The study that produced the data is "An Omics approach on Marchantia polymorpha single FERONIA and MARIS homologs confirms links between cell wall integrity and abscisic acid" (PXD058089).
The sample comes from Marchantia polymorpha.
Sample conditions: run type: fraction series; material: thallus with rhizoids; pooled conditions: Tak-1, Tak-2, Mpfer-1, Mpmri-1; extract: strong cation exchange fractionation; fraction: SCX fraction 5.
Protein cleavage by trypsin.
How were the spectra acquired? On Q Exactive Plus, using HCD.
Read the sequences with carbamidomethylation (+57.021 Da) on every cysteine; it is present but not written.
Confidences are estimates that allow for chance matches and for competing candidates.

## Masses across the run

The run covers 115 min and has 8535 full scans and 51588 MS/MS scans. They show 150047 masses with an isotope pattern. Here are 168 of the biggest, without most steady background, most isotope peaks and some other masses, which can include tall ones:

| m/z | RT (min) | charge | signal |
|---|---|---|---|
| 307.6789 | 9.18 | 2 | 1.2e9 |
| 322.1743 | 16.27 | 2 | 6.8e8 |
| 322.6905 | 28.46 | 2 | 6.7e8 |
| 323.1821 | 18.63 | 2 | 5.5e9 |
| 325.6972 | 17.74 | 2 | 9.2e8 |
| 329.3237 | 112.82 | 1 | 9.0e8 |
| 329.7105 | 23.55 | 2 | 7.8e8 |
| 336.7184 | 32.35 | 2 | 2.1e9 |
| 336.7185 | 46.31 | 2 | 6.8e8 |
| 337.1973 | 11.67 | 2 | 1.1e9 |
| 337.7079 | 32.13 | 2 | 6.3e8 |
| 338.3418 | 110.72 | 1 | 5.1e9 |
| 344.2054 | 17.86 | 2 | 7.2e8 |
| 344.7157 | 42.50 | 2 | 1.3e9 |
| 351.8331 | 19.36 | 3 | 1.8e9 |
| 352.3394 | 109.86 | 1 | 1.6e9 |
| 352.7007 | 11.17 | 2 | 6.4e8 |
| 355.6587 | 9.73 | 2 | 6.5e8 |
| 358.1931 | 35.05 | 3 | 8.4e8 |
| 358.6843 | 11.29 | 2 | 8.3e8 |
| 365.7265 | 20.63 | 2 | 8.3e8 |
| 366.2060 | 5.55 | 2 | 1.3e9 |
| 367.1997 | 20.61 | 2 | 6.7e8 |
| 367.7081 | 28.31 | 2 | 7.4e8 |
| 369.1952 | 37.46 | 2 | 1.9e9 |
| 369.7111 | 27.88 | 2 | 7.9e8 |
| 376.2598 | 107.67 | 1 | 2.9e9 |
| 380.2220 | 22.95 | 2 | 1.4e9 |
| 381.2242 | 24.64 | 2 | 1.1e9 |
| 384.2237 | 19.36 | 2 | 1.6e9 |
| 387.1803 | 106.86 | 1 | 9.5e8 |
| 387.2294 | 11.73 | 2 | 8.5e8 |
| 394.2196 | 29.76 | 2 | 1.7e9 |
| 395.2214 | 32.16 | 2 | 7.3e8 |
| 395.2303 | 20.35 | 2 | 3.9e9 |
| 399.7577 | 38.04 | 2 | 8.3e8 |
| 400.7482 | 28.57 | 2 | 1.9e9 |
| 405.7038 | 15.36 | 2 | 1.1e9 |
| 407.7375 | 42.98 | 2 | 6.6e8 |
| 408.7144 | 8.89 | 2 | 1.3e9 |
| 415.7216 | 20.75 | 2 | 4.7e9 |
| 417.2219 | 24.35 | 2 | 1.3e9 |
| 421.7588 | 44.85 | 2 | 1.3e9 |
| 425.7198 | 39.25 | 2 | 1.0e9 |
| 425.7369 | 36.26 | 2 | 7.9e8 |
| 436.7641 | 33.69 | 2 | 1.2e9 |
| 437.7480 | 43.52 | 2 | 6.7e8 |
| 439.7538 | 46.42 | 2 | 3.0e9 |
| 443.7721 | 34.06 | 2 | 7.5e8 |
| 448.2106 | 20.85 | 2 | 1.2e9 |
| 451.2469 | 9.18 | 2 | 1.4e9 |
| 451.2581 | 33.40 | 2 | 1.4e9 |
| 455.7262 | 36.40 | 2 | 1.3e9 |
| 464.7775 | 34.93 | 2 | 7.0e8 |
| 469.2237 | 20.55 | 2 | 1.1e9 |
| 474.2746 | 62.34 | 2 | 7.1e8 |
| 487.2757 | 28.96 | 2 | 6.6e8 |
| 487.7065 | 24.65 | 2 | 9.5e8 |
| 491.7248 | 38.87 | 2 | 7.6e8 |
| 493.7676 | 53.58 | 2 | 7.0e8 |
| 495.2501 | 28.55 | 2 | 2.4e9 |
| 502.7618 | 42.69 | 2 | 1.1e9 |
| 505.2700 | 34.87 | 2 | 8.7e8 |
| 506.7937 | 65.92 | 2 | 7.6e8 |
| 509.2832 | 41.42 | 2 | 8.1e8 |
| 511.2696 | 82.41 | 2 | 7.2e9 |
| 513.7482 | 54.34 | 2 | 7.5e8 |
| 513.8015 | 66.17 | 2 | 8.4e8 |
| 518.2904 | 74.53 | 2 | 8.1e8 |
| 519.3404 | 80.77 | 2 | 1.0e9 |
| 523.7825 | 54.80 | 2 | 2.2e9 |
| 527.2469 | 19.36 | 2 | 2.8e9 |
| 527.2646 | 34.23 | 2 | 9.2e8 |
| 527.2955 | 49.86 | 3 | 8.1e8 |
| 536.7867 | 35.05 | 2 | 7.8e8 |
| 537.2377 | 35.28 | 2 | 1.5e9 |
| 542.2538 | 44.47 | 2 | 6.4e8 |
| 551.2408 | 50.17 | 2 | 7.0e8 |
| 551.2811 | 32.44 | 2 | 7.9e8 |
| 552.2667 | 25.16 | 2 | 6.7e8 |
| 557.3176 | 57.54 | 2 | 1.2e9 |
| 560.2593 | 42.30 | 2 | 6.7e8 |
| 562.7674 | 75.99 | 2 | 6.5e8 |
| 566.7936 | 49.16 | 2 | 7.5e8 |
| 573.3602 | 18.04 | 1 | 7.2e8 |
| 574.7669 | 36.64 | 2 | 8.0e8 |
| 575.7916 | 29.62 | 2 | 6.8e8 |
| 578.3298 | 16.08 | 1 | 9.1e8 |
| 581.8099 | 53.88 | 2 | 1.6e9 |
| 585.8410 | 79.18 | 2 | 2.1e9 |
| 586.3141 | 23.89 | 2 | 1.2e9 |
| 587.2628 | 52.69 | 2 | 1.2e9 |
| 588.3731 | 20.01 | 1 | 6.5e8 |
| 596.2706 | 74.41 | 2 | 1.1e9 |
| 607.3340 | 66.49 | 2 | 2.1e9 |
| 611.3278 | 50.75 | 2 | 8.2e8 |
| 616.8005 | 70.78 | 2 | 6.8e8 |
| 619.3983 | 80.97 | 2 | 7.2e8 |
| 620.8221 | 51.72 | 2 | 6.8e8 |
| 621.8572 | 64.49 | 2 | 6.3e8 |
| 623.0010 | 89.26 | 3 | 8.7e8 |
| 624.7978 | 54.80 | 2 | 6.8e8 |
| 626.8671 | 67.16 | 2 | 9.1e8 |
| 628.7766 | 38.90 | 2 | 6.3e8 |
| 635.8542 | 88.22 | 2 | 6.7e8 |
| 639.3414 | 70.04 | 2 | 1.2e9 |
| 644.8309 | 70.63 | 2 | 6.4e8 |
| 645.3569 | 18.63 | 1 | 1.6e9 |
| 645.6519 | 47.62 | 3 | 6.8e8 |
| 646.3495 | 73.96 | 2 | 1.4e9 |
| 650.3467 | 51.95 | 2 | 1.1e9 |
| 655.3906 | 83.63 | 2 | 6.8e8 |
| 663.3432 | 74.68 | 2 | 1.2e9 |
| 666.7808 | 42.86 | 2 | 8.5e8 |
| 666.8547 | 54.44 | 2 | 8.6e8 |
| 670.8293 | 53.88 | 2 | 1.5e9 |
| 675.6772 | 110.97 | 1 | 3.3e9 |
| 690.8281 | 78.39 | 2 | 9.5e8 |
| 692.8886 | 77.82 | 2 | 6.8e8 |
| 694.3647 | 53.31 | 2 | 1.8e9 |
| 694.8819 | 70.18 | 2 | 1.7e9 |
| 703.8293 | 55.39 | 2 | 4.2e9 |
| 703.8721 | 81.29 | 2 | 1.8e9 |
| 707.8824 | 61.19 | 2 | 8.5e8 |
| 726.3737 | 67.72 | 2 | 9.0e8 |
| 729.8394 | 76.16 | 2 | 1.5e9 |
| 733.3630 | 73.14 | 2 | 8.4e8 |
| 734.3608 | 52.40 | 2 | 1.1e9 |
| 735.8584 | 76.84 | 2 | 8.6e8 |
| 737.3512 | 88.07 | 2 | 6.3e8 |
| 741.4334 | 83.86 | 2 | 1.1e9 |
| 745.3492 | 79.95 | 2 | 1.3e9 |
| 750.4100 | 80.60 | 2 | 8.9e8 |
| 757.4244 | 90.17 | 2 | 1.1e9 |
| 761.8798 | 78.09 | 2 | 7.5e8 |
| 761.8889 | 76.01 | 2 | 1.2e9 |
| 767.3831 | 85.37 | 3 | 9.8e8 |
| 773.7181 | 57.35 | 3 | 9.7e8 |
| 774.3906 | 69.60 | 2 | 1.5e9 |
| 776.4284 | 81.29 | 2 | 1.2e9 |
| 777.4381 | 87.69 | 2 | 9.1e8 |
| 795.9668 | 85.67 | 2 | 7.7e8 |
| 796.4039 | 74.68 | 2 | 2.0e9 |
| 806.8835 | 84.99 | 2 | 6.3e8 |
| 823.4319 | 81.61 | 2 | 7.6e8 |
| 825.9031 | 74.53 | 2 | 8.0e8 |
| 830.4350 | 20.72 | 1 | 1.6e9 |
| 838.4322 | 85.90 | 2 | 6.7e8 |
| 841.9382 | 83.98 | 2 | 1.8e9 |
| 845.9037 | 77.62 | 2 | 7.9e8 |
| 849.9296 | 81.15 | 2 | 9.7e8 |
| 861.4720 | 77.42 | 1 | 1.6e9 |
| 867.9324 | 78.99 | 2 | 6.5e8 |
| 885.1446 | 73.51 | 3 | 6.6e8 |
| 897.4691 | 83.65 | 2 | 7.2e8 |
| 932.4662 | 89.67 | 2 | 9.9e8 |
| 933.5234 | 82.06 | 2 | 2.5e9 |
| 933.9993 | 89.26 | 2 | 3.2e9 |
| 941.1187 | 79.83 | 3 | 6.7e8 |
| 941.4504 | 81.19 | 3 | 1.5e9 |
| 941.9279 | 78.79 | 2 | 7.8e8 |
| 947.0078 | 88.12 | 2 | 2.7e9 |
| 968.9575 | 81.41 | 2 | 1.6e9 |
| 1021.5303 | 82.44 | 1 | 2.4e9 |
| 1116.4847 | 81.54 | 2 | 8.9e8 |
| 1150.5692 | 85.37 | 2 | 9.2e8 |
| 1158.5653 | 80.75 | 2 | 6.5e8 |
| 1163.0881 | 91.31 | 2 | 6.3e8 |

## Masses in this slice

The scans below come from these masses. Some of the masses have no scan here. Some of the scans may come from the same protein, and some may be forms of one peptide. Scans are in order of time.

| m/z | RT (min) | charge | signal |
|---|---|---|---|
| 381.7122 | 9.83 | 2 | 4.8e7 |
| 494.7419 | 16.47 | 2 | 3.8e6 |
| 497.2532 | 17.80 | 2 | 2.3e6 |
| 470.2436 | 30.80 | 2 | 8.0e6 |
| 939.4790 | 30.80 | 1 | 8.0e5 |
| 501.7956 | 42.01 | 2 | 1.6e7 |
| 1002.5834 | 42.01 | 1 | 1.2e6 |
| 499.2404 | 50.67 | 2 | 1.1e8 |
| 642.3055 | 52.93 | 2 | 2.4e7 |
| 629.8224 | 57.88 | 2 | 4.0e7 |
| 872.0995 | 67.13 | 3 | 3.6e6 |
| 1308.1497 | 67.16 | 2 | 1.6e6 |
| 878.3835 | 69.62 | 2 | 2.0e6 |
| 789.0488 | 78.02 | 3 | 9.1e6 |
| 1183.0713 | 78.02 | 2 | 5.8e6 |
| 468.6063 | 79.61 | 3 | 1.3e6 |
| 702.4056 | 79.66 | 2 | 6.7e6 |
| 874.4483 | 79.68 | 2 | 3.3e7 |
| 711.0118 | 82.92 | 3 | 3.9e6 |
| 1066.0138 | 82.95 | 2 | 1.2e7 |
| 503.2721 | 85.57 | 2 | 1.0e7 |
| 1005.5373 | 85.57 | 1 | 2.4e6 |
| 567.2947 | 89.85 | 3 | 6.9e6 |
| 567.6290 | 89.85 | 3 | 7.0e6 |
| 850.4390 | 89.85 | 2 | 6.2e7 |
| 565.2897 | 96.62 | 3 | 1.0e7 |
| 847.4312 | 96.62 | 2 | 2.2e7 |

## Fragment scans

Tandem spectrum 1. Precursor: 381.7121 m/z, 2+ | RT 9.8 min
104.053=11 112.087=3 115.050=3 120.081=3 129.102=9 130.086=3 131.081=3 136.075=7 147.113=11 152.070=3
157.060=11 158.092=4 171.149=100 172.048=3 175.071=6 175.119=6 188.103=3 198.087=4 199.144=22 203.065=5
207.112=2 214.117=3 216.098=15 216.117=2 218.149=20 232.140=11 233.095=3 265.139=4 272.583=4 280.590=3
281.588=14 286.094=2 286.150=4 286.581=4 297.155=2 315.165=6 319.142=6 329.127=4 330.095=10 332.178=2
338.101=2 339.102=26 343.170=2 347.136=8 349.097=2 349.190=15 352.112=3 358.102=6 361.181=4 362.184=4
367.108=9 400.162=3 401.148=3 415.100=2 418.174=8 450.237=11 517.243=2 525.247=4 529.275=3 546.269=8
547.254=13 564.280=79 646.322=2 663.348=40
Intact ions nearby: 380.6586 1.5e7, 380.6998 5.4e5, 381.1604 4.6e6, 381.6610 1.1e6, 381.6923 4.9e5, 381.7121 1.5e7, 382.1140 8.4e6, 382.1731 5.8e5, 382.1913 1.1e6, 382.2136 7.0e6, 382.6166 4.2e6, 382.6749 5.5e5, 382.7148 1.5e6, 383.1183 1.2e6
Candidates, best first:
#1 VVNTMAK | 99%
Protein: ribose-5-phosphate isomerase (AXG93_4332s1150, A0A176W2D7)
Explained peaks: y1 +K at 147.113; y2 +A at 218.149; y3 +M at 349.190; y4 +T at 450.237; y5 +N at 564.280; y6 +V at 663.348; y6^2+ at 332.178; b2 +VV at 199.144; y1-H2O at 129.102; y1-NH3 at 130.086; y5-H2O at 546.269; y5-NH3 at 547.254; y6-NH3 at 646.322; a2 at 171.149; NT-CO internal at 188.103; NT-H2O internal at 198.087; VN internal at 214.117; NT internal at 216.098; TM internal at 233.095; VNT-H2O internal at 297.155; VNT internal at 315.165; NTM-H2O internal at 329.127; NTM internal at 347.136; NTMA internal at 418.174; M immonium at 104.053

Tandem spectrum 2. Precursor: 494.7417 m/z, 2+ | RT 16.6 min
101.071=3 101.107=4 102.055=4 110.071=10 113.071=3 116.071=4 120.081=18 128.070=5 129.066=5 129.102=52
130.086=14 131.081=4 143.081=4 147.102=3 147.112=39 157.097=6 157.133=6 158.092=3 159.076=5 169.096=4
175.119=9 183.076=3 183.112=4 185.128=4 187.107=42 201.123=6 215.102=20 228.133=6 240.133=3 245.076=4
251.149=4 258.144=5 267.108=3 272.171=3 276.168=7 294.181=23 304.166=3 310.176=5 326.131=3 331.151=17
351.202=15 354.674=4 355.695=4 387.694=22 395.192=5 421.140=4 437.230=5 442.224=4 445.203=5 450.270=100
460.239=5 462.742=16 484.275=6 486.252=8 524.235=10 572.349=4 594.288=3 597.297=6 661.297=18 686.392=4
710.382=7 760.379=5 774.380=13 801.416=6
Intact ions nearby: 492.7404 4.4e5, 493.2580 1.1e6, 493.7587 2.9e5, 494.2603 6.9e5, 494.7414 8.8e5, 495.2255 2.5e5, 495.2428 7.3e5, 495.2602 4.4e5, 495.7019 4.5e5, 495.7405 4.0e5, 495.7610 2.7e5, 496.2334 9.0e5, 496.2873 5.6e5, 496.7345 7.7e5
Candidates, best first:
#1 DVLHEM[+15.9949]TK | 99%
Protein: VHS domain-containing protein (AXG93_1276s1050, A0A176WGY4)
Explained peaks: y1 +K at 147.112; y3 +M[+15.9949]T at 395.192; y4 +E at 524.235; y5 +H at 661.297; y5^2+ at 331.151; y6 +L at 774.380; y6^2+ at 387.694; y7^2+ +V at 437.230; b2 +DV at 215.102; b5 +LHE at 594.288; y1-H2O at 129.102; y1-NH3 at 130.086; y4-CH4SO at 460.239; y5-CH4SO at 597.297; y6-CH4SO at 710.382; y6-CH4SO^2+ at 355.695; b3-H2O at 310.176; a2 at 187.107; parent-CH4SO^2+ at 462.742; K immonium at 101.107; E immonium at 102.055; H immonium at 110.071

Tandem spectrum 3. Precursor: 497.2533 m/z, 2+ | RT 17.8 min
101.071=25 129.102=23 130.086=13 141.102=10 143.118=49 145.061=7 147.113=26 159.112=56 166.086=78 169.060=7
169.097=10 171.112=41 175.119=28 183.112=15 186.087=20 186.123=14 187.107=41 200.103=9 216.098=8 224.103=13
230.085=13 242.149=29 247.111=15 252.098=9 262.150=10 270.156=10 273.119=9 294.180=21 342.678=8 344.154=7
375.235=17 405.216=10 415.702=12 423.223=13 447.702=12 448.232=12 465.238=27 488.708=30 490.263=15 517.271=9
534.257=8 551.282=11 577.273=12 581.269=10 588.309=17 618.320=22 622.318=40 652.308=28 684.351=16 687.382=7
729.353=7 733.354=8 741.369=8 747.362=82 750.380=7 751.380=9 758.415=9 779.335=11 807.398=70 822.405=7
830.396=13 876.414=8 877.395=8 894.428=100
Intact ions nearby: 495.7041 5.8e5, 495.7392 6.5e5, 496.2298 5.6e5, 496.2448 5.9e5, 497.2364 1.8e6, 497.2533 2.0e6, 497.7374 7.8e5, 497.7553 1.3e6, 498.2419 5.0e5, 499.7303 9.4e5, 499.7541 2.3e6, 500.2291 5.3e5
Candidates, best first:
#1 VSGQAQEFK | 99%
Protein: Pre-mRNA-splicing factor SLU7 (Mp_1g12350, A0AAF6APC5)
Explained peaks: y1 +K at 147.113; y2 +F at 294.180; y3 +E at 423.223; y4 +Q at 551.282; y5 +A at 622.318; y6 +Q at 750.380; y7 +G at 807.398; y8 +S at 894.428; b2 +VS at 187.107; y1-H2O at 129.102; y1-NH3 at 130.086; y3-H2O at 405.216; y4-NH3 at 534.257; y6-NH3 at 733.354; y8-H2O at 876.414; y8-NH3 at 877.395; b2-H2O at 169.097; a2 at 159.112; SGQ internal at 273.119; SGQA internal at 344.154; Q immonium at 101.071
Probable second peptide in the scan: VM[+15.9949]EQDSLR, charge 2, m/z 497.24; its peaks: y1 at 175.119; b2 at 247.111; y3 at 375.235; y4 at 490.263; y5 at 618.320; y6 at 747.362

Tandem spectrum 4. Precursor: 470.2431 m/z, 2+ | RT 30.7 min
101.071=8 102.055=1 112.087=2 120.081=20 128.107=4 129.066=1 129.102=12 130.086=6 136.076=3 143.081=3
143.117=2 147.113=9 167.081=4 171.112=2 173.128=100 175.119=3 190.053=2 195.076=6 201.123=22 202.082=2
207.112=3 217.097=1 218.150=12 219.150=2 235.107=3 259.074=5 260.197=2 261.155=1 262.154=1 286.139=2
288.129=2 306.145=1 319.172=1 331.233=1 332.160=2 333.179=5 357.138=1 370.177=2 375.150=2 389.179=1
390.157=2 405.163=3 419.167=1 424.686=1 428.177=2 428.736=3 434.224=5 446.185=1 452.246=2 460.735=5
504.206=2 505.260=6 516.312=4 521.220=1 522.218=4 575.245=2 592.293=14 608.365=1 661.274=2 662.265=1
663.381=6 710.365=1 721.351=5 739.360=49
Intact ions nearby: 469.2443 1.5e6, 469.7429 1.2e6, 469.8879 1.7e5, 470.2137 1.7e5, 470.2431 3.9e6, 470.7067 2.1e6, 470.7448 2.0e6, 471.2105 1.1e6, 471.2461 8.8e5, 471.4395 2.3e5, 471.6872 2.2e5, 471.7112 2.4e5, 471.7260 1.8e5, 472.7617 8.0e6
Candidates, best first:
#1 TVFSATDAK | 99%
Protein: Uncharacterized protein (AXG93_3102s1480, A0A176W9S1)
Explained peaks: y1 +K at 147.113; y2 +A at 218.150; y3 +D at 333.179; y4 +T at 434.224; y5 +A at 505.260; y6 +S at 592.293; y7 +F at 739.360; b2 +TV at 201.123; y1-H2O at 129.102; y1-NH3 at 130.086; y7-H2O at 721.351; a2 at 173.128; FS-CO internal at 207.112; FS-H2O internal at 217.097; FS internal at 235.107; FSA internal at 306.145; SATD internal at 375.150; F immonium at 120.081

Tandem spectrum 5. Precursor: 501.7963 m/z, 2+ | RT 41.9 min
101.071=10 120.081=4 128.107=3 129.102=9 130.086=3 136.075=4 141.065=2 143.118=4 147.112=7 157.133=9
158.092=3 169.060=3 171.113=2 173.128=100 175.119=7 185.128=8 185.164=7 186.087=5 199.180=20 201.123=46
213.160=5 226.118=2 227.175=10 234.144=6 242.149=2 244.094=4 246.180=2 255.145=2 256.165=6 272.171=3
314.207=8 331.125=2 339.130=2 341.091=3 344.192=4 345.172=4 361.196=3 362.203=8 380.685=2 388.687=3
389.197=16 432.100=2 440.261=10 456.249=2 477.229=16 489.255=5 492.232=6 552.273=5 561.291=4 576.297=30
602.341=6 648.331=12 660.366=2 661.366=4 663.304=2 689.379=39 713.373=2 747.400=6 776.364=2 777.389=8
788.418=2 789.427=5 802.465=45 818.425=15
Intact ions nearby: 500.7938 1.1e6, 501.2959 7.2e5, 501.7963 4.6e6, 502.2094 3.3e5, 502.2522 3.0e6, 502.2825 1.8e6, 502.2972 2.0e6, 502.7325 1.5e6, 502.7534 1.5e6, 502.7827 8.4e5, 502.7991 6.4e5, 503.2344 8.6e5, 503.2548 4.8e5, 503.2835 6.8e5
Candidates, best first:
#1 TVILVDQSK | 99%
Protein: ribose-5-phosphate isomerase (AXG93_4332s1150, A0A176W2D7)
Explained peaks: y1 +K at 147.112; y2 +S at 234.144; y3 +Q at 362.203; y4 +D at 477.229; y5 +V at 576.297; y6 +L at 689.379; y7 +I at 802.465; b2 +TV at 201.123; b3 +I at 314.207; y1-H2O at 129.102; y1-NH3 at 130.086; y3-H2O at 344.192; y3-NH3 at 345.172; a2 at 173.128; VI-CO internal at 185.164; IL-CO internal at 199.180; VI internal at 213.160; IL internal at 227.175; DQ internal at 244.094; DQS internal at 331.125; Q immonium at 101.071

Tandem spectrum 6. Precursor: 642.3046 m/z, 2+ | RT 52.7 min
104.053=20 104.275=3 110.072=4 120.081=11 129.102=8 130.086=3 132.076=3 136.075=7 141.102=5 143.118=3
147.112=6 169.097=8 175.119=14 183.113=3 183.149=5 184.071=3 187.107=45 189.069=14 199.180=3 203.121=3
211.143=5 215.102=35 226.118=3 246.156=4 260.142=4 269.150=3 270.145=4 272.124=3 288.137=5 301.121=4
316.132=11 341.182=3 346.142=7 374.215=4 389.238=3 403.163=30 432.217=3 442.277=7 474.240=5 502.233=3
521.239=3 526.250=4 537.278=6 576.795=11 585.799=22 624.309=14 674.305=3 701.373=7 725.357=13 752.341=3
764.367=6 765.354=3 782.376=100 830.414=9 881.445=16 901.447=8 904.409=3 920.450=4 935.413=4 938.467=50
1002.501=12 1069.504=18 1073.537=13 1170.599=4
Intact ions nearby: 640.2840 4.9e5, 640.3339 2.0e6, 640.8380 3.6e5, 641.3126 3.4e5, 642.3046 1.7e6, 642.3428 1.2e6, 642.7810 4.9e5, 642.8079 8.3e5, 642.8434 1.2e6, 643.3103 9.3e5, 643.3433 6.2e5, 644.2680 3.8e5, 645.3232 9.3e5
Candidates, best first:
#1 DVMGVGTSYQAR | 99%
Protein: ribose-5-phosphate isomerase (AXG93_4332s1150, A0A176W2D7)
Explained peaks: y1 +R at 175.119; y2 +A at 246.156; y3 +Q at 374.215; y4 +Y at 537.278; y5 +S at 624.309; y6 +T at 725.357; y7 +G at 782.376; y8 +V at 881.445; y9 +G at 938.467; y10 +M at 1069.504; b2 +DV at 215.102; b3 +M at 346.142; b4 +G at 403.163; b5 +V at 502.233; y7-H2O at 764.367; y7-NH3 at 765.354; y8-H2O^2+ at 432.217; y9-H2O at 920.450; y10-H2O^2+ at 526.250; a2 at 187.107; a5 at 474.240; MG internal at 189.069; VMG internal at 288.137; M immonium at 104.053; Y immonium at 136.075

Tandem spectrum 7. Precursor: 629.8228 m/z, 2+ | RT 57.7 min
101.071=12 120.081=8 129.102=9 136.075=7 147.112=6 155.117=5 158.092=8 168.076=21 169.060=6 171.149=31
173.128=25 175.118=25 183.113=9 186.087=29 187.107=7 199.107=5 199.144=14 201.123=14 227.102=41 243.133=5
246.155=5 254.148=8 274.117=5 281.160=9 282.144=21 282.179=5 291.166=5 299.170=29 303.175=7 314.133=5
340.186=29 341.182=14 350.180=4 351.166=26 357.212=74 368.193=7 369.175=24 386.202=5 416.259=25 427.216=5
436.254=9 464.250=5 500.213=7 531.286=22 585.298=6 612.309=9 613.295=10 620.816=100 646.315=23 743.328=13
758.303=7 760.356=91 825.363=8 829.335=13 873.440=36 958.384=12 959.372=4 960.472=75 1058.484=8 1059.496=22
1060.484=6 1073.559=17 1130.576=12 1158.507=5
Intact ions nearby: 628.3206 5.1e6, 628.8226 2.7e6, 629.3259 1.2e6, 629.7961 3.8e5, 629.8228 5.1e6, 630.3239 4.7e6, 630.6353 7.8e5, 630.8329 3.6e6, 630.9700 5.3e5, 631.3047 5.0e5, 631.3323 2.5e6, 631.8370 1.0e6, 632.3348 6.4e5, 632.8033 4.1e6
Candidates, best first:
#1 QGLSLNDDLQR | 99%
Protein: VHS domain-containing protein (AXG93_1276s1050, A0A176WGY4)
Explained peaks: y1 +R at 175.118; y2 +Q at 303.175; y3 +L at 416.259; y4 +D at 531.286; y5 +D at 646.315; y6 +N at 760.356; y7 +L at 873.440; y8 +S at 960.472; y9 +L at 1073.559; y10 +G at 1130.576; b2 +QG at 186.087; b3 +L at 299.170; b4 +S at 386.202; y6-NH3 at 743.328; b2-H2O at 168.076; b2-NH3 at 169.060; b3-H2O at 281.160; b3-NH3 at 282.144; b4-H2O at 368.193; b4-NH3 at 369.175; b8-H2O at 825.363; a1 at 101.071; a2 at 158.092; parent-H2O^2+ at 620.816; LS-CO internal at 173.128; LS-H2O internal at 183.113; LS internal at 201.123

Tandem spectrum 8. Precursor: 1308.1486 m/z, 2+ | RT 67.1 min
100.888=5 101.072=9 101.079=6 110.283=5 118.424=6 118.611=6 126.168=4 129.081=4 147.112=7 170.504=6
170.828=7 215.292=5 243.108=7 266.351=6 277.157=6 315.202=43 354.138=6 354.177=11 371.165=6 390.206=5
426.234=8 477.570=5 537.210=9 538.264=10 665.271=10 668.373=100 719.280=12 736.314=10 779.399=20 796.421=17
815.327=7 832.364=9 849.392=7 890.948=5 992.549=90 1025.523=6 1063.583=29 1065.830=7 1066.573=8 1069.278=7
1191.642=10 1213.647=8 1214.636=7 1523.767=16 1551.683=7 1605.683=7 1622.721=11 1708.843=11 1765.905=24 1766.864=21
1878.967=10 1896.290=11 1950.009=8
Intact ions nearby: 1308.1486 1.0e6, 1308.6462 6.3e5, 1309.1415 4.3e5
Candidates, best first:
#1 YMQNQALGGQGFQQAPVQPQQPAK picked at isotope +1 | 99%
Protein: VHS domain-containing protein (AXG93_1276s1050, A0A176WGY4)
Explained peaks: y1 +K at 147.112; y3 +PA at 315.202; y6 +PQQ at 668.373; y7 +Q at 796.421; y9 +PV at 992.549; y10 +A at 1063.583; y11 +Q at 1191.642; y14 +GFQ at 1523.767; y16 +GQ at 1708.843; y17 +G at 1765.905; y18 +L at 1878.967; y19 +A at 1950.009; b4 at 537.210; b5 +Q at 665.271; b6 +A at 736.314; b7 +L at 849.392; b14 at 1551.683; b15 +A at 1622.721; y4-NH3 at 426.234; y7-NH3 at 779.399; b6-NH3 at 719.280; b7-NH3 at 832.364; b15-NH3 at 1605.683; QN internal at 243.108; QPQ internal at 354.177; QNQ internal at 371.165; Q immonium at 101.072

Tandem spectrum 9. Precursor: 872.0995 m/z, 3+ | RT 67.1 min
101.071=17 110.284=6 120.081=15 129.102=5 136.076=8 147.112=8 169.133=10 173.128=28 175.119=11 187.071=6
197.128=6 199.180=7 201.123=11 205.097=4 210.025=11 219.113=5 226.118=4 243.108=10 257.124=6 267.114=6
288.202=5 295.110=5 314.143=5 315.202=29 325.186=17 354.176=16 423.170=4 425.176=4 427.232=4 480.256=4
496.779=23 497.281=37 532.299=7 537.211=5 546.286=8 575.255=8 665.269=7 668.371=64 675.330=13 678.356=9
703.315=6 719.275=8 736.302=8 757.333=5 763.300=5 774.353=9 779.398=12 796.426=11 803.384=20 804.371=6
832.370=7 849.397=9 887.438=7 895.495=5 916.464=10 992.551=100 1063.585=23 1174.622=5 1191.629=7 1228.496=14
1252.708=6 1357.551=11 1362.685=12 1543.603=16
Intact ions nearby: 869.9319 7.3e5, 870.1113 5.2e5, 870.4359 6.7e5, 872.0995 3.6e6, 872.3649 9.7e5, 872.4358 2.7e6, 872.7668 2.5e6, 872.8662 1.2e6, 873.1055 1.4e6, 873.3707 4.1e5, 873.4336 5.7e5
Candidates, best first:
#1 YMQNQALGGQGFQQAPVQPQQPAK | 99%
Protein: VHS domain-containing protein (AXG93_1276s1050, A0A176WGY4)
Explained peaks: y1 +K at 147.112; y3 +PA at 315.202; y6 +PQQ at 668.371; y7 +Q at 796.426; y8 +V at 895.495; y9 +P at 992.551; y9^2+ at 496.779; y10 +A at 1063.585; y10^2+ at 532.299; b2 +YM at 295.110; b3 +Q at 423.170; b4 +N at 537.211; b5 +Q at 665.269; b6 +A at 736.302; b7 +L at 849.397; y1-H2O at 129.102; y2-NH3 at 201.123; y7-NH3 at 779.398; y11-NH3 at 1174.622; b6-NH3 at 719.275; b7-NH3 at 832.370; a2 at 267.114; PV-CO internal at 169.133; PV internal at 197.128; GF internal at 205.097; QP internal at 226.118; QN internal at 243.108; QQ internal at 257.124; NQA internal at 314.143; PVQ internal at 325.186; QPQ internal at 354.176; PVQPQQ internal at 678.356; Q immonium at 101.071; F immonium at 120.081; Y immonium at 136.076

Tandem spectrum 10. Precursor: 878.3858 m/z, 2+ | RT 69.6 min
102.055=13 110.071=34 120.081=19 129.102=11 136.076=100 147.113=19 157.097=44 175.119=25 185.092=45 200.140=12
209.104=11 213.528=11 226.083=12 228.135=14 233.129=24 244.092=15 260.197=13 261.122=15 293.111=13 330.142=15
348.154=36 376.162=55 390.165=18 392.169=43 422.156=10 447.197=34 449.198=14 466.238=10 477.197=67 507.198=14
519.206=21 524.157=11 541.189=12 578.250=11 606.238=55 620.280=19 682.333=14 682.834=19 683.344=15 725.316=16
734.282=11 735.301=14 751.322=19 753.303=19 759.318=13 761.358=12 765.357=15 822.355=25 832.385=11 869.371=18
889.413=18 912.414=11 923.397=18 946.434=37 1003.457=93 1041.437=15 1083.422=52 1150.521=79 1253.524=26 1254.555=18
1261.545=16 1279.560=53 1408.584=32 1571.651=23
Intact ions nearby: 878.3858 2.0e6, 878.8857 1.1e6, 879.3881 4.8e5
Candidates, best first:
#1 SPYEEFGGGANTVAHGY | 99%
Protein: Uncharacterized protein (AXG93_3102s1480, A0A176W9S1)
Explained peaks: y3 +HGY at 376.162; y4 +A at 447.197; y7 +NTV at 761.358; y8 +A at 832.385; y9 +G at 889.413; y10 +G at 946.434; y11 +G at 1003.457; y12 +F at 1150.521; y13 +E at 1279.560; b2 +SP at 185.092; b3 +Y at 348.154; b4 +E at 477.197; b5 +E at 606.238; b6 +F at 753.303; y13-H2O at 1261.545; b3-H2O at 330.142; b6-H2O at 735.301; a2 at 157.097; a4 at 449.198; a6 at 725.316; parent-H2O^2+ at 869.371; AH internal at 209.104; PY-CO internal at 233.129; PY internal at 261.122; YE internal at 293.111; PYE internal at 390.165; YEE internal at 422.156; PYEE internal at 519.206; E immonium at 102.055; H immonium at 110.071; F immonium at 120.081; Y immonium at 136.076

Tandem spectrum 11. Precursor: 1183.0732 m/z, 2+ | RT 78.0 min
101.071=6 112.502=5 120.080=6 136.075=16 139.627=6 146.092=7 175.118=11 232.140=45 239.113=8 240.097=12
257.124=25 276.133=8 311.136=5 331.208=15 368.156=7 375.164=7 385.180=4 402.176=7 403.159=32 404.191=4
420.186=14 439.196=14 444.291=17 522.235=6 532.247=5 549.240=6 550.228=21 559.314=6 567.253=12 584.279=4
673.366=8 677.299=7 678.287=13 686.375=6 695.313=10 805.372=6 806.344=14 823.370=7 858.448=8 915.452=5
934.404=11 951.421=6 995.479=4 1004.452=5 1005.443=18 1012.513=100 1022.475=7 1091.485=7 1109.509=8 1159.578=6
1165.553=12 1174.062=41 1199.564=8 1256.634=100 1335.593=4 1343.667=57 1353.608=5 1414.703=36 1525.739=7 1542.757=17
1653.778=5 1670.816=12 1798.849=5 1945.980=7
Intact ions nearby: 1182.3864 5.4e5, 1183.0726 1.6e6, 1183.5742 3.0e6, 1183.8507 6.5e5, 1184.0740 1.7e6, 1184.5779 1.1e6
Candidates, best first:
#1 QQYFQQQASPFPGGQNDLVGR | 99%
Protein: VHS domain-containing protein (AXG93_1276s1050, A0A176WGY4)
Explained peaks: y1 +R at 175.118; y2 +G at 232.140; y3 +V at 331.208; y4 +L at 444.291; y5 +D at 559.314; y6 +N at 673.366; y8 +GQ at 858.448; y9 +G at 915.452; y10 +P at 1012.513; y11 +F at 1159.578; y12 +P at 1256.634; y13 +S at 1343.667; y14 +A at 1414.703; y15 +Q at 1542.757; y16 +Q at 1670.816; b2 +QQ at 257.124; b3 +Y at 420.186; b4 +F at 567.253; b5 +Q at 695.313; b6 +Q at 823.370; b7 +Q at 951.421; b8 +A at 1022.475; b9 +S at 1109.509; b11 +PF at 1353.608; y10-NH3 at 995.479; y15-NH3 at 1525.739; y16-NH3 at 1653.778; b2-H2O at 239.113; b2-NH3 at 240.097; b3-H2O at 402.176; b3-NH3 at 403.159; b4-H2O at 549.240; b4-NH3 at 550.228; b5-H2O at 677.299; b5-NH3 at 678.287; b6-NH3 at 806.344; b7-NH3 at 934.404; b8-H2O at 1004.452; b8-NH3 at 1005.443; b9-H2O at 1091.485; b11-H2O at 1335.593; a1 at 101.071; parent-H2O^2+ at 1174.062; FQ internal at 276.133; YF internal at 311.136; QQQ internal at 385.180; FQQ internal at 404.191; QYF internal at 439.196; FQQQ internal at 532.247; PFPGGQ internal at 584.279; F immonium at 120.080; Y immonium at 136.075

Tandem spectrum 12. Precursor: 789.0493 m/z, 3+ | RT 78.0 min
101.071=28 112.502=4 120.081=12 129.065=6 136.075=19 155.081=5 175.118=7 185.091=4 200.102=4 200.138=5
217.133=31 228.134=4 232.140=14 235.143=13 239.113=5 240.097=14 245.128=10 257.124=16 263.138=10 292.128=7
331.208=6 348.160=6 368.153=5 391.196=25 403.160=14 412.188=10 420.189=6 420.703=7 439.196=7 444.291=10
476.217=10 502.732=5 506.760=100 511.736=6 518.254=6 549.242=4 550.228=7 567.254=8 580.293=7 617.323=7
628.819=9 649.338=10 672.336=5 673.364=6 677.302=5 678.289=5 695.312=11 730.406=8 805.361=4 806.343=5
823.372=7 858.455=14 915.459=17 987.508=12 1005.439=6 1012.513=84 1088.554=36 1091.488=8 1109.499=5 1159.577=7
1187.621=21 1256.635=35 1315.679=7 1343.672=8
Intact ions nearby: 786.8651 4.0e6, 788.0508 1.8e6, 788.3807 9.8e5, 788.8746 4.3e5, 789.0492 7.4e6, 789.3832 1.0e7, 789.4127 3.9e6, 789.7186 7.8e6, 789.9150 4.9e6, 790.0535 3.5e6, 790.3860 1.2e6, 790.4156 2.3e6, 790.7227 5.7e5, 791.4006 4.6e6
Same neutral mass as scan 11, in a different charge state and at about the same time. Shared peaks include that scan's y3, y4, y6, y9, y10, y11, y12 and y13.
Candidates, best first:
#1 QQYFQQQASPFPGGQNDLVGR | 99%
Protein: VHS domain-containing protein (AXG93_1276s1050, A0A176WGY4)
Explained peaks: y1 +R at 175.118; y2 +G at 232.140; y3 +V at 331.208; y4 +L at 444.291; y6 +ND at 673.364; y9 +GGQ at 915.459; y10 +P at 1012.513; y10^2+ at 506.760; y11 +F at 1159.577; y11^2+ at 580.293; y12 +P at 1256.635; y12^2+ at 628.819; y13 +S at 1343.672; y13^2+ at 672.336; b2 +QQ at 257.124; b3 +Y at 420.189; b4 +F at 567.254; b5 +Q at 695.312; b6 +Q at 823.372; b9 +QAS at 1109.499; b2-H2O at 239.113; b2-NH3 at 240.097; b3-NH3 at 403.160; b4-H2O at 549.242; b4-NH3 at 550.228; b5-H2O at 677.302; b5-NH3 at 678.289; b6-H2O at 805.361; b6-NH3 at 806.343; b8-NH3 at 1005.439; b9-H2O at 1091.488; a1 at 101.071; PG internal at 155.081; SP internal at 185.091; QA internal at 200.102; PF-CO internal at 217.133; PF internal at 245.128; QY internal at 292.128; QYF internal at 439.196; F immonium at 120.081; Y immonium at 136.075
Probable second peptide in the scan: VYQVTEQLVDEVR, charge 2, m/z 789.41; its peaks: b2 at 263.138; b3 at 391.196; y4 at 518.254; y5 at 617.323; y6 at 730.406; y8 at 987.508; y9 at 1088.554; y10 at 1187.621; y11 at 1315.679

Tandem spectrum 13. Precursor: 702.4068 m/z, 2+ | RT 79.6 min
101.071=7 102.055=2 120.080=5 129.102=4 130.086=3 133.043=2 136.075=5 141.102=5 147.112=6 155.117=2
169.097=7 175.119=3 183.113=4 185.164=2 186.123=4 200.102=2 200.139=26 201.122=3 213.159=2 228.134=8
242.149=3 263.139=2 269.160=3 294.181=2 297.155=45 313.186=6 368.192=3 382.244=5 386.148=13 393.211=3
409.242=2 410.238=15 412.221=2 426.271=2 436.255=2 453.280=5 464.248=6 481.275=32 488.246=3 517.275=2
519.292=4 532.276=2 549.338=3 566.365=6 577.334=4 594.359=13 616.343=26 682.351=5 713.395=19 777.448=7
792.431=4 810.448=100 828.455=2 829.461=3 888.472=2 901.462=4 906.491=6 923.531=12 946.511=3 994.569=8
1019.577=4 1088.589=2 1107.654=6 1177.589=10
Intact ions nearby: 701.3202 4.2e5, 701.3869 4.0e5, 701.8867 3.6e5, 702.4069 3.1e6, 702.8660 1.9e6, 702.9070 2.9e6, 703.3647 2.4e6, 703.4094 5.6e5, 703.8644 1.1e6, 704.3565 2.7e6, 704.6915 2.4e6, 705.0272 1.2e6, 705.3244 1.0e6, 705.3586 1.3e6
Candidates, best first:
#1 PAQLALPPPPQFK | 99%
Protein: VHS domain-containing protein (AXG93_1276s1050, A0A176WGY4)
Explained peaks: y1 +K at 147.112; y2 +F at 294.181; y4 +PQ at 519.292; y5 +P at 616.343; y6 +P at 713.395; y7 +P at 810.448; y8 +L at 923.531; y9 +A at 994.569; y10 +L at 1107.654; b2 +PA at 169.097; b3 +Q at 297.155; b4 +L at 410.238; b5 +A at 481.275; b6 +L at 594.359; y1-H2O at 129.102; y1-NH3 at 130.086; b4-NH3 at 393.211; b5-NH3 at 464.248; b6-NH3 at 577.334; a2 at 141.102; a3 at 269.160; a4 at 382.244; a5 at 453.280; a6 at 566.365; AQ internal at 200.102; QL internal at 242.149; AQL internal at 313.186; QLAL internal at 426.271; PPPPQ internal at 517.275; Q immonium at 101.071; F immonium at 120.080

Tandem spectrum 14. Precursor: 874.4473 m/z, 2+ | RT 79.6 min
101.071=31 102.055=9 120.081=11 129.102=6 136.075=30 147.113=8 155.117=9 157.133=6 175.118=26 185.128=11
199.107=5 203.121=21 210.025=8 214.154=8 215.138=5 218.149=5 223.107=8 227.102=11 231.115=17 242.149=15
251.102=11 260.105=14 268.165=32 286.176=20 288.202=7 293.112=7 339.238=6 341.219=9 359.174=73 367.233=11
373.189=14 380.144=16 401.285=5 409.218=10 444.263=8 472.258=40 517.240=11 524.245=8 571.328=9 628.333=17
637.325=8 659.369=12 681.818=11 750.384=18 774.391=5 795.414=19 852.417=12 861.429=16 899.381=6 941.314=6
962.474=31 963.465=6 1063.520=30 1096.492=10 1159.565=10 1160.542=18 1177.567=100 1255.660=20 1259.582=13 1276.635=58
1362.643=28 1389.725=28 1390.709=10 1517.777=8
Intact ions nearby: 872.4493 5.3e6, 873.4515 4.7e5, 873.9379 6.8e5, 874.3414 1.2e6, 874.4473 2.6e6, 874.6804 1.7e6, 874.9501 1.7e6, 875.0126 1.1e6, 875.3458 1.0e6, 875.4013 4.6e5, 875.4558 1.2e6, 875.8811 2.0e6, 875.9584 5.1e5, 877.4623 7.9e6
Candidates, best first:
#1 VMQLVNTTSDEELLR | 99%
Protein: VHS domain-containing protein (AXG93_1276s1050, A0A176WGY4)
Explained peaks: y1 +R at 175.118; y2 +L at 288.202; y3 +L at 401.285; y5 +EE at 659.369; y6 +D at 774.391; y7 +S at 861.429; y8 +T at 962.474; y9 +T at 1063.520; y10 +N at 1177.567; y11 +V at 1276.635; y12 +L at 1389.725; y13 +Q at 1517.777; b2 +VM at 231.115; b3 +Q at 359.174; b4 +L at 472.258; b5 +V at 571.328; y10-H2O at 1159.565; y10-NH3 at 1160.542; y13-H2O^2+ at 750.384; a2 at 203.121; a4 at 444.263; QL-CO internal at 214.154; QL internal at 242.149; MQ internal at 260.105; QLV internal at 341.219; MQL internal at 373.189; Q immonium at 101.071; E immonium at 102.055

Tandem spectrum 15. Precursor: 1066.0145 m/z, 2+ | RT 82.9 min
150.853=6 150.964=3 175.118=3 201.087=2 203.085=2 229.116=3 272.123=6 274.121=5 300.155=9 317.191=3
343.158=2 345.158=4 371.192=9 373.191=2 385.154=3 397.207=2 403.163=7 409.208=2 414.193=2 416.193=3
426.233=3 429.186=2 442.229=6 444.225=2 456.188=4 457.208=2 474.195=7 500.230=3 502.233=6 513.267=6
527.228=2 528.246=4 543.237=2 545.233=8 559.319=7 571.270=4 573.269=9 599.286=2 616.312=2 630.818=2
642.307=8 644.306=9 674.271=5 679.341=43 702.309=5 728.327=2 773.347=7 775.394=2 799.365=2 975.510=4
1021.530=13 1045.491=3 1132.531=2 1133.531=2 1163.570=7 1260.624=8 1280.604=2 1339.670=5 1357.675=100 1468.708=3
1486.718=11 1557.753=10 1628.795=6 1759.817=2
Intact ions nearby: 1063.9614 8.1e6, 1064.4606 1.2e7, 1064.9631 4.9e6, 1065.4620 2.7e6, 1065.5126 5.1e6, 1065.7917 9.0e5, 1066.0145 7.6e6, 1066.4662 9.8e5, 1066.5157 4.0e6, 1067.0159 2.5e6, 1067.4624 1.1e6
Candidates, best first:
#1 VEAAMAAEPPGMSLTDIEAAR picked at isotope +1 | 99%
Protein: VHS domain-containing protein (AXG93_1276s1050, A0A176WGY4)
Explained peaks: y1 +R at 175.118; y3 +AA at 317.191; y5 +IE at 559.319; y7 +TD at 775.394; y9 +SL at 975.510; y11 +GM at 1163.570; y12 +P at 1260.624; y12^2+ at 630.818; y13 +P at 1357.675; y13^2+ at 679.341; y14 +E at 1486.718; y15 +A at 1557.753; y16 +A at 1628.795; y17 +M at 1759.817; b2 +VE at 229.116; b3 +A at 300.155; b4 +A at 371.192; b5 +M at 502.233; b6 +A at 573.269; b7 +A at 644.306; b8 +E at 773.347; y13-H2O at 1339.670; y14-H2O at 1468.708; a7 at 616.312; EA internal at 201.087; AM internal at 203.085; EAA internal at 272.123; AAM internal at 274.121; AAMA internal at 345.158; EAAM internal at 403.163

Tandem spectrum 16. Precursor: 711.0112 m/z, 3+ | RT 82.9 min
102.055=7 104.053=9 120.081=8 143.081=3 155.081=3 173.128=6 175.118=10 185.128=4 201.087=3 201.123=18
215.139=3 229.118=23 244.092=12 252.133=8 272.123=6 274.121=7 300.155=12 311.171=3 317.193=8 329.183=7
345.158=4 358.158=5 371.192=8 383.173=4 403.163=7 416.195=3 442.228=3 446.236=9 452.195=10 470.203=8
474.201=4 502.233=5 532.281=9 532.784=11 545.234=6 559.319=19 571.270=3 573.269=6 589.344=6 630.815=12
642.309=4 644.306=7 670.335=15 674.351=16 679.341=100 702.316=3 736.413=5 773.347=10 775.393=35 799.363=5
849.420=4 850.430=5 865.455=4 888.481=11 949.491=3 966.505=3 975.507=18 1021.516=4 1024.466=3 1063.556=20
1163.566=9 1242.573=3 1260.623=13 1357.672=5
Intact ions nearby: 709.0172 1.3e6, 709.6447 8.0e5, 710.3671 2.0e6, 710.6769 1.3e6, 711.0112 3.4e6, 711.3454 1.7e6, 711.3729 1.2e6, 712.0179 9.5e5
Candidates, best first:
#1 VEAAMAAEPPGMSLTDIEAAR picked at isotope +1 | 99%
Protein: VHS domain-containing protein (AXG93_1276s1050, A0A176WGY4)
Explained peaks: y1 +R at 175.118; y3 +AA at 317.193; y4 +E at 446.236; y5 +I at 559.319; y6 +D at 674.351; y7 +T at 775.393; y8 +L at 888.481; y9 +S at 975.507; y11 +GM at 1163.566; y12 +P at 1260.623; y12^2+ at 630.815; y13 +P at 1357.672; y13^2+ at 679.341; b2 +VE at 229.118; b3 +A at 300.155; b4 +A at 371.192; b5 +M at 502.233; b6 +A at 573.269; b7 +A at 644.306; b8 +E at 773.347; b11 +PPG at 1024.466; y13-H2O^2+ at 670.335; a2 at 201.123; AA internal at 143.081; PG internal at 155.081; EA internal at 201.087; LT internal at 215.139; PPG internal at 252.133; EAA internal at 272.123; AAM internal at 274.121; AAMA internal at 345.158; DIE internal at 358.158; PPGM internal at 383.173; EAAM internal at 403.163; PPGMS internal at 470.203; E immonium at 102.055; M immonium at 104.053

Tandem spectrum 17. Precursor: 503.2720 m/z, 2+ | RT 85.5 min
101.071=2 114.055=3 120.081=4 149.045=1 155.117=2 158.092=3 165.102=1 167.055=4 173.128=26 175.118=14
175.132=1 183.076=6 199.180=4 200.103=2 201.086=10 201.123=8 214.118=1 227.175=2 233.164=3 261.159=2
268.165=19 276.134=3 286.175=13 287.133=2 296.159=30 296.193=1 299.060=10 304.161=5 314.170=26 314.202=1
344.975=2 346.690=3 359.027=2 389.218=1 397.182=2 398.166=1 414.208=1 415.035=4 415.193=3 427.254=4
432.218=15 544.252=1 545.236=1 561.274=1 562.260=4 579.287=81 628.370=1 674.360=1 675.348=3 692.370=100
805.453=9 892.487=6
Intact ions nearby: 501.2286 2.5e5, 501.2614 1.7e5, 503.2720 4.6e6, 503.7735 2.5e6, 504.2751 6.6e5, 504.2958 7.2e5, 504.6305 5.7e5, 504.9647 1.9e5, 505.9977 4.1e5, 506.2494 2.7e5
Candidates, best first:
#1 [+42.0106]-ASILFQER | 99%
Protein: Uncharacterized protein (MARPO_0137s0028, A0A2R6W725)
Explained peaks: y1 +R at 175.118; y2 +E at 304.161; y3 +Q at 432.218; y4 +F at 579.287; y5 +L at 692.370; y5^2+ at 346.690; y6 +I at 805.453; y7 +S at 892.487; b1 +[+42.0106]-A at 114.055; b2 +S at 201.086; b3 +I at 314.170; b4 +L at 427.254; y1-NH3 at 158.092; y2-NH3 at 287.133; y3-H2O at 414.208; y3-NH3 at 415.193; y4-H2O at 561.274; y4-NH3 at 562.260; y5-H2O at 674.360; y5-NH3 at 675.348; b2-H2O at 183.076; b3-H2O at 296.159; a3 at 286.175; SI-CO internal at 173.128; IL-CO internal at 199.180; SI internal at 201.123; IL internal at 227.175; LF-CO internal at 233.164; LF internal at 261.159; FQ internal at 276.134; LFQ internal at 389.218; Q immonium at 101.071; F immonium at 120.081

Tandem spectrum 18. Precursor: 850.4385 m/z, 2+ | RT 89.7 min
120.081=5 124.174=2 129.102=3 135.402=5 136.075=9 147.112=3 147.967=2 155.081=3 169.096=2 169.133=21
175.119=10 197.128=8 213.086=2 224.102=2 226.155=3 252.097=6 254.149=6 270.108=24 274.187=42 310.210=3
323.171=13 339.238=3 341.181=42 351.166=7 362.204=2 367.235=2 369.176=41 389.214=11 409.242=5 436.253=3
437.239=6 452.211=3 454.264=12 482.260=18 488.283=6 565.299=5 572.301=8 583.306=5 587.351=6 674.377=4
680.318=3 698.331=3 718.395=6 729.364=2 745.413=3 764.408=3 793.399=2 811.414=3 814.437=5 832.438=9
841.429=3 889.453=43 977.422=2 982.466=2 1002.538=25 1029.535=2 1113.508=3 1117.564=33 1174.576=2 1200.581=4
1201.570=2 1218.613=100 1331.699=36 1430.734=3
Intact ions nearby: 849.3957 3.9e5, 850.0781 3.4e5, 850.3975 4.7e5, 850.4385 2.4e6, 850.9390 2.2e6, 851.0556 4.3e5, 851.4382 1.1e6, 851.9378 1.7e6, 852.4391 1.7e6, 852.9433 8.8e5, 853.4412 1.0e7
Candidates, best first:
#1 DGPVITDLGNMVVDVR | 99%
Protein: ribose-5-phosphate isomerase (AXG93_4332s1150, A0A176W2D7)
Explained peaks: y1 +R at 175.119; y2 +V at 274.187; y3 +D at 389.214; y4 +V at 488.283; y5 +V at 587.351; y6 +M at 718.395; y7 +N at 832.438; y8 +G at 889.453; y9 +L at 1002.538; y10 +D at 1117.564; y11 +T at 1218.613; y12 +I at 1331.699; y14^2+ +PV at 764.408; b3 +DGP at 270.108; b4 +V at 369.176; b5 +I at 482.260; b6 +T at 583.306; b7 +D at 698.331; b8 +L at 811.414; b3-H2O at 252.097; b4-H2O at 351.166; b6-H2O at 565.299; b7-H2O at 680.318; a4 at 341.181; a5 at 454.264; parent-H2O^2+ at 841.429; GP internal at 155.081; PV-CO internal at 169.133; PV internal at 197.128; GPV internal at 254.149; PVI internal at 310.210; GPVI internal at 367.235

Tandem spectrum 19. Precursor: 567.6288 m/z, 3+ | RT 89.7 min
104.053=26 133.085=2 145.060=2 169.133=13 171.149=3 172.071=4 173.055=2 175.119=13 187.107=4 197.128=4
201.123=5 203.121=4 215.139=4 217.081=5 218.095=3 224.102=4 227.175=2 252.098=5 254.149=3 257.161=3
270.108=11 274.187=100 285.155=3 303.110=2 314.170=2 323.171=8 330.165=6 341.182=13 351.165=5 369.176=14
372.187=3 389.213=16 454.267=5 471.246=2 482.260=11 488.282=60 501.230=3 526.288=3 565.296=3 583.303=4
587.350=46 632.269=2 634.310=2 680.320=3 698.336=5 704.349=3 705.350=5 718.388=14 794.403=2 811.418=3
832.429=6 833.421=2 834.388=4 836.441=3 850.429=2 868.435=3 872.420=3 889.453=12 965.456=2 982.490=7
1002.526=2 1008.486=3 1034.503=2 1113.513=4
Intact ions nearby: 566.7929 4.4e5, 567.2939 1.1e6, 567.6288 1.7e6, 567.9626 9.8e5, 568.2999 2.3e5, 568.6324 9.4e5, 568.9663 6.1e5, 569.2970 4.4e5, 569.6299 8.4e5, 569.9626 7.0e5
Candidates, best first:
#1 DGPVITDLGNMVVDVR picked at isotope +1 | 99%
Protein: ribose-5-phosphate isomerase (AXG93_4332s1150, A0A176W2D7)
Explained peaks: y1 +R at 175.119; y2 +V at 274.187; y3 +D at 389.213; y4 +V at 488.282; y5 +V at 587.350; y6 +M at 718.388; y7 +N at 832.429; y8 +G at 889.453; b2 +DG at 173.055; b3 +P at 270.108; b4 +V at 369.176; b5 +I at 482.260; b6 +T at 583.303; b7 +D at 698.336; b8 +L at 811.418; b9 +G at 868.435; b10 +N at 982.490; b11 +M at 1113.513; y2-NH3 at 257.161; y3-NH3 at 372.187; y8-NH3 at 872.420; b3-H2O at 252.098; b4-H2O at 351.165; b6-H2O at 565.296; b7-H2O at 680.320; b9-H2O at 850.429; b10-NH3 at 965.456; a2 at 145.060; a4 at 341.182; a5 at 454.267; PV-CO internal at 169.133; GN internal at 172.071; PV internal at 197.128; IT internal at 215.139; TD internal at 217.081; GPV internal at 254.149; LGN internal at 285.155; GNM internal at 303.110; VVD internal at 314.170; ITD internal at 330.165; PVITD internal at 526.288; M immonium at 104.053

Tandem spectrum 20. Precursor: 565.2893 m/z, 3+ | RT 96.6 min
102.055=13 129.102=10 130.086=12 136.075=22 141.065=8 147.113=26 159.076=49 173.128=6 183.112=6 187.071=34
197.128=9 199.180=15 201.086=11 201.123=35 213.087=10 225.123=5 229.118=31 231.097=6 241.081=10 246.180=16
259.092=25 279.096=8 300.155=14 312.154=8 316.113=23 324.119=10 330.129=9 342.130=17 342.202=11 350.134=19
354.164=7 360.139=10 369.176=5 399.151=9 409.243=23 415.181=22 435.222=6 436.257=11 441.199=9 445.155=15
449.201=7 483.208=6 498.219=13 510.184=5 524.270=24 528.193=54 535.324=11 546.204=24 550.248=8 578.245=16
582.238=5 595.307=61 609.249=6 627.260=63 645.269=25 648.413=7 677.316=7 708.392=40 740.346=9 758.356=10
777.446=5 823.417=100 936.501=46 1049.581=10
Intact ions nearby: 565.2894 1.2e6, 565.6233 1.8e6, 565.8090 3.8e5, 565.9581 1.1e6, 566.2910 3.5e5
Candidates, best first:
#1 DAEETVIIDLADYVK | 99%
Protein: ribose-5-phosphate isomerase (AXG93_4332s1150, A0A176W2D7)
Explained peaks: y1 +K at 147.113; y2 +V at 246.180; y3 +Y at 409.243; y4 +D at 524.270; y5 +A at 595.307; y6 +L at 708.392; y7 +D at 823.417; y8 +I at 936.501; y9 +I at 1049.581; b2 +DA at 187.071; b3 +E at 316.113; b4 +E at 445.155; b5 +T at 546.204; b6 +V at 645.269; b7 +I at 758.356; y1-H2O at 129.102; y1-NH3 at 130.086; b5-H2O at 528.193; b6-H2O at 627.260; b7-H2O at 740.346; a2 at 159.076; TV-CO internal at 173.128; TV-H2O internal at 183.112; AE internal at 201.086; TV internal at 201.123; ET-H2O internal at 213.087; ID internal at 229.118; ET internal at 231.097; EE-H2O internal at 241.081; EE internal at 259.092; DY internal at 279.096; DLA internal at 300.155; AEE internal at 330.129; EET-H2O internal at 342.130; IID internal at 342.202; ADY internal at 350.134; EET internal at 360.139; DLAD internal at 415.181; ADYV internal at 449.201; E immonium at 102.055; Y immonium at 136.075

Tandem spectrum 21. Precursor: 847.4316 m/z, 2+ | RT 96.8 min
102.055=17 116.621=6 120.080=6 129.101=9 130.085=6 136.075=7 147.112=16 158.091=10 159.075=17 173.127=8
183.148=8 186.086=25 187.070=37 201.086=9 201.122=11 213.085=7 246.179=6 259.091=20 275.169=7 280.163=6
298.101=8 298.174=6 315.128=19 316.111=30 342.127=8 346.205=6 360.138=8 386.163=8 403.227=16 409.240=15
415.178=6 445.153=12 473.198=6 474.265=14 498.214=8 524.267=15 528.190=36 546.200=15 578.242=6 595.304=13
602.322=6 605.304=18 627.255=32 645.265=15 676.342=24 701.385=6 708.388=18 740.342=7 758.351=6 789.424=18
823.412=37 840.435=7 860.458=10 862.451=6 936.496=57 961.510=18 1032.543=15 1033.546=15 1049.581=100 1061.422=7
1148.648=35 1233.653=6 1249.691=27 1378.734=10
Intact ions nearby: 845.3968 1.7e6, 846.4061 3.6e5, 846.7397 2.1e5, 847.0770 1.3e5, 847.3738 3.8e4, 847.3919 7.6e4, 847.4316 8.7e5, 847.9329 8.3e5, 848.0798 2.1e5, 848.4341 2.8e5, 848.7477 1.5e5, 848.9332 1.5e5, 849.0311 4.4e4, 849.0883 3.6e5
Same neutral mass as scan 20, at another charge and at about the same time. Recurring here: scan 20's y2, y3, y4, y5, y6, y7, y8 and y9.
Candidates, best first:
#1 DAEETVIIDLADYVK | 99%
Protein: ribose-5-phosphate isomerase (AXG93_4332s1150, A0A176W2D7)
Explained peaks: y1 +K at 147.112; y2 +V at 246.179; y3 +Y at 409.240; y4 +D at 524.267; y5 +A at 595.304; y6 +L at 708.388; y7 +D at 823.412; y8 +I at 936.496; y9 +I at 1049.581; y10 +V at 1148.648; y11 +T at 1249.691; y12 +E at 1378.734; b2 +DA at 187.070; b3 +E at 316.111; b4 +E at 445.153; b5 +T at 546.200; b6 +V at 645.265; b7 +I at 758.351; y1-H2O at 129.101; y1-NH3 at 130.085; y9-NH3 at 1032.543; b3-H2O at 298.101; b5-H2O at 528.190; b6-H2O at 627.255; b7-H2O at 740.342; a2 at 159.075; TV-CO internal at 173.127; AE internal at 201.086; TV internal at 201.122; EE internal at 259.091; EET-H2O internal at 342.127; EET internal at 360.138; DLAD internal at 415.178; E immonium at 102.055; Y immonium at 136.075; y9-NH3 M+1 at 1033.546

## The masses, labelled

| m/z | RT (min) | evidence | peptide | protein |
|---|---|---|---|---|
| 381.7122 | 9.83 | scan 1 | VVNTMAK | ribose-5-phosphate isomerase (A0A176W2D7) |
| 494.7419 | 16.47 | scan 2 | DVLHEM[+15.9949]TK | VHS domain-containing protein (A0A176WGY4) |
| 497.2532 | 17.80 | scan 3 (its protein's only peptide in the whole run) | VSGQAQEFK | Pre-mRNA-splicing factor SLU7 (A0AAF6APC5) (rests on one peptide) |
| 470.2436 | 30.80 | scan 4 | TVFSATDAK | Uncharacterized protein (A0A176W9S1) |
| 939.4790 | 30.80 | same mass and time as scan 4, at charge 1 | TVFSATDAK | Uncharacterized protein (A0A176W9S1) |
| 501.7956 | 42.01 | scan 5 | TVILVDQSK | ribose-5-phosphate isomerase (A0A176W2D7) |
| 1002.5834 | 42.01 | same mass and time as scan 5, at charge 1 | TVILVDQSK | ribose-5-phosphate isomerase (A0A176W2D7) |
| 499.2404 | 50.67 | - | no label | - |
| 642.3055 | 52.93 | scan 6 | DVMGVGTSYQAR | ribose-5-phosphate isomerase (A0A176W2D7) |
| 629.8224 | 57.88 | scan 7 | QGLSLNDDLQR | VHS domain-containing protein (A0A176WGY4) |
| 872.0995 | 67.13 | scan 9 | YMQNQALGGQGFQQAPVQPQQPAK | VHS domain-containing protein (A0A176WGY4) |
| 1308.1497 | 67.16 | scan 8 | YMQNQALGGQGFQQAPVQPQQPAK picked at isotope +1 | VHS domain-containing protein (A0A176WGY4) |
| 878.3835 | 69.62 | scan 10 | SPYEEFGGGANTVAHGY | Uncharacterized protein (A0A176W9S1) |
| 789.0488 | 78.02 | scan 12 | QQYFQQQASPFPGGQNDLVGR | VHS domain-containing protein (A0A176WGY4) |
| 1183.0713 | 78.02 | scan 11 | QQYFQQQASPFPGGQNDLVGR | VHS domain-containing protein (A0A176WGY4) |
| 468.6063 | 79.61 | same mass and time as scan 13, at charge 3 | PAQLALPPPPQFK | VHS domain-containing protein (A0A176WGY4) |
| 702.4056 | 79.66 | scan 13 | PAQLALPPPPQFK | VHS domain-containing protein (A0A176WGY4) |
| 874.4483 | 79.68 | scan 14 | VMQLVNTTSDEELLR | VHS domain-containing protein (A0A176WGY4) |
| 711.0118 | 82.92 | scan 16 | VEAAMAAEPPGMSLTDIEAAR picked at isotope +1 | VHS domain-containing protein (A0A176WGY4) |
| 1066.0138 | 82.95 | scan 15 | VEAAMAAEPPGMSLTDIEAAR picked at isotope +1 | VHS domain-containing protein (A0A176WGY4) |
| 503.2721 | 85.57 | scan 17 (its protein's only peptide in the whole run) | [+42.0106]-ASILFQER | Uncharacterized protein (A0A2R6W725) (rests on one peptide) |
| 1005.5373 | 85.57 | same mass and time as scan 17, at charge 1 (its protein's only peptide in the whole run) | [+42.0106]-ASILFQER | Uncharacterized protein (A0A2R6W725) (rests on one peptide) |
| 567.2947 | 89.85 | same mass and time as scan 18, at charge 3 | DGPVITDLGNMVVDVR | ribose-5-phosphate isomerase (A0A176W2D7) |
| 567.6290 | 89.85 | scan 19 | DGPVITDLGNMVVDVR picked at isotope +1 | ribose-5-phosphate isomerase (A0A176W2D7) |
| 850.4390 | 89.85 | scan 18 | DGPVITDLGNMVVDVR | ribose-5-phosphate isomerase (A0A176W2D7) |
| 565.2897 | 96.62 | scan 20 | DAEETVIIDLADYVK | ribose-5-phosphate isomerase (A0A176W2D7) |
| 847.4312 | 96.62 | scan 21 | DAEETVIIDLADYVK | ribose-5-phosphate isomerase (A0A176W2D7) |

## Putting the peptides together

- Scans 1, 5, 6, 18, 19, 20 and 21: 5 peptides of ribose-5-phosphate isomerase (AXG93_4332s1150, A0A176W2D7). These scans cover residues 148-159, 207-213, 215-223, 266-281 and 321-335 of its 352 residues.
- Scans 2, 7, 8, 9, 11, 12, 13, 14, 15 and 16: 7 peptides of VHS domain-containing protein (AXG93_1276s1050, A0A176WGY4). These scans cover residues 83-90, 180-200, 240-265, 326-338, 576-596 and 608-631 of its 668 residues.
- Scans 4 and 10: 2 peptides of Uncharacterized protein (AXG93_3102s1480, A0A176W9S1). These scans cover residues 155-171 and 190-198 of its 285 residues.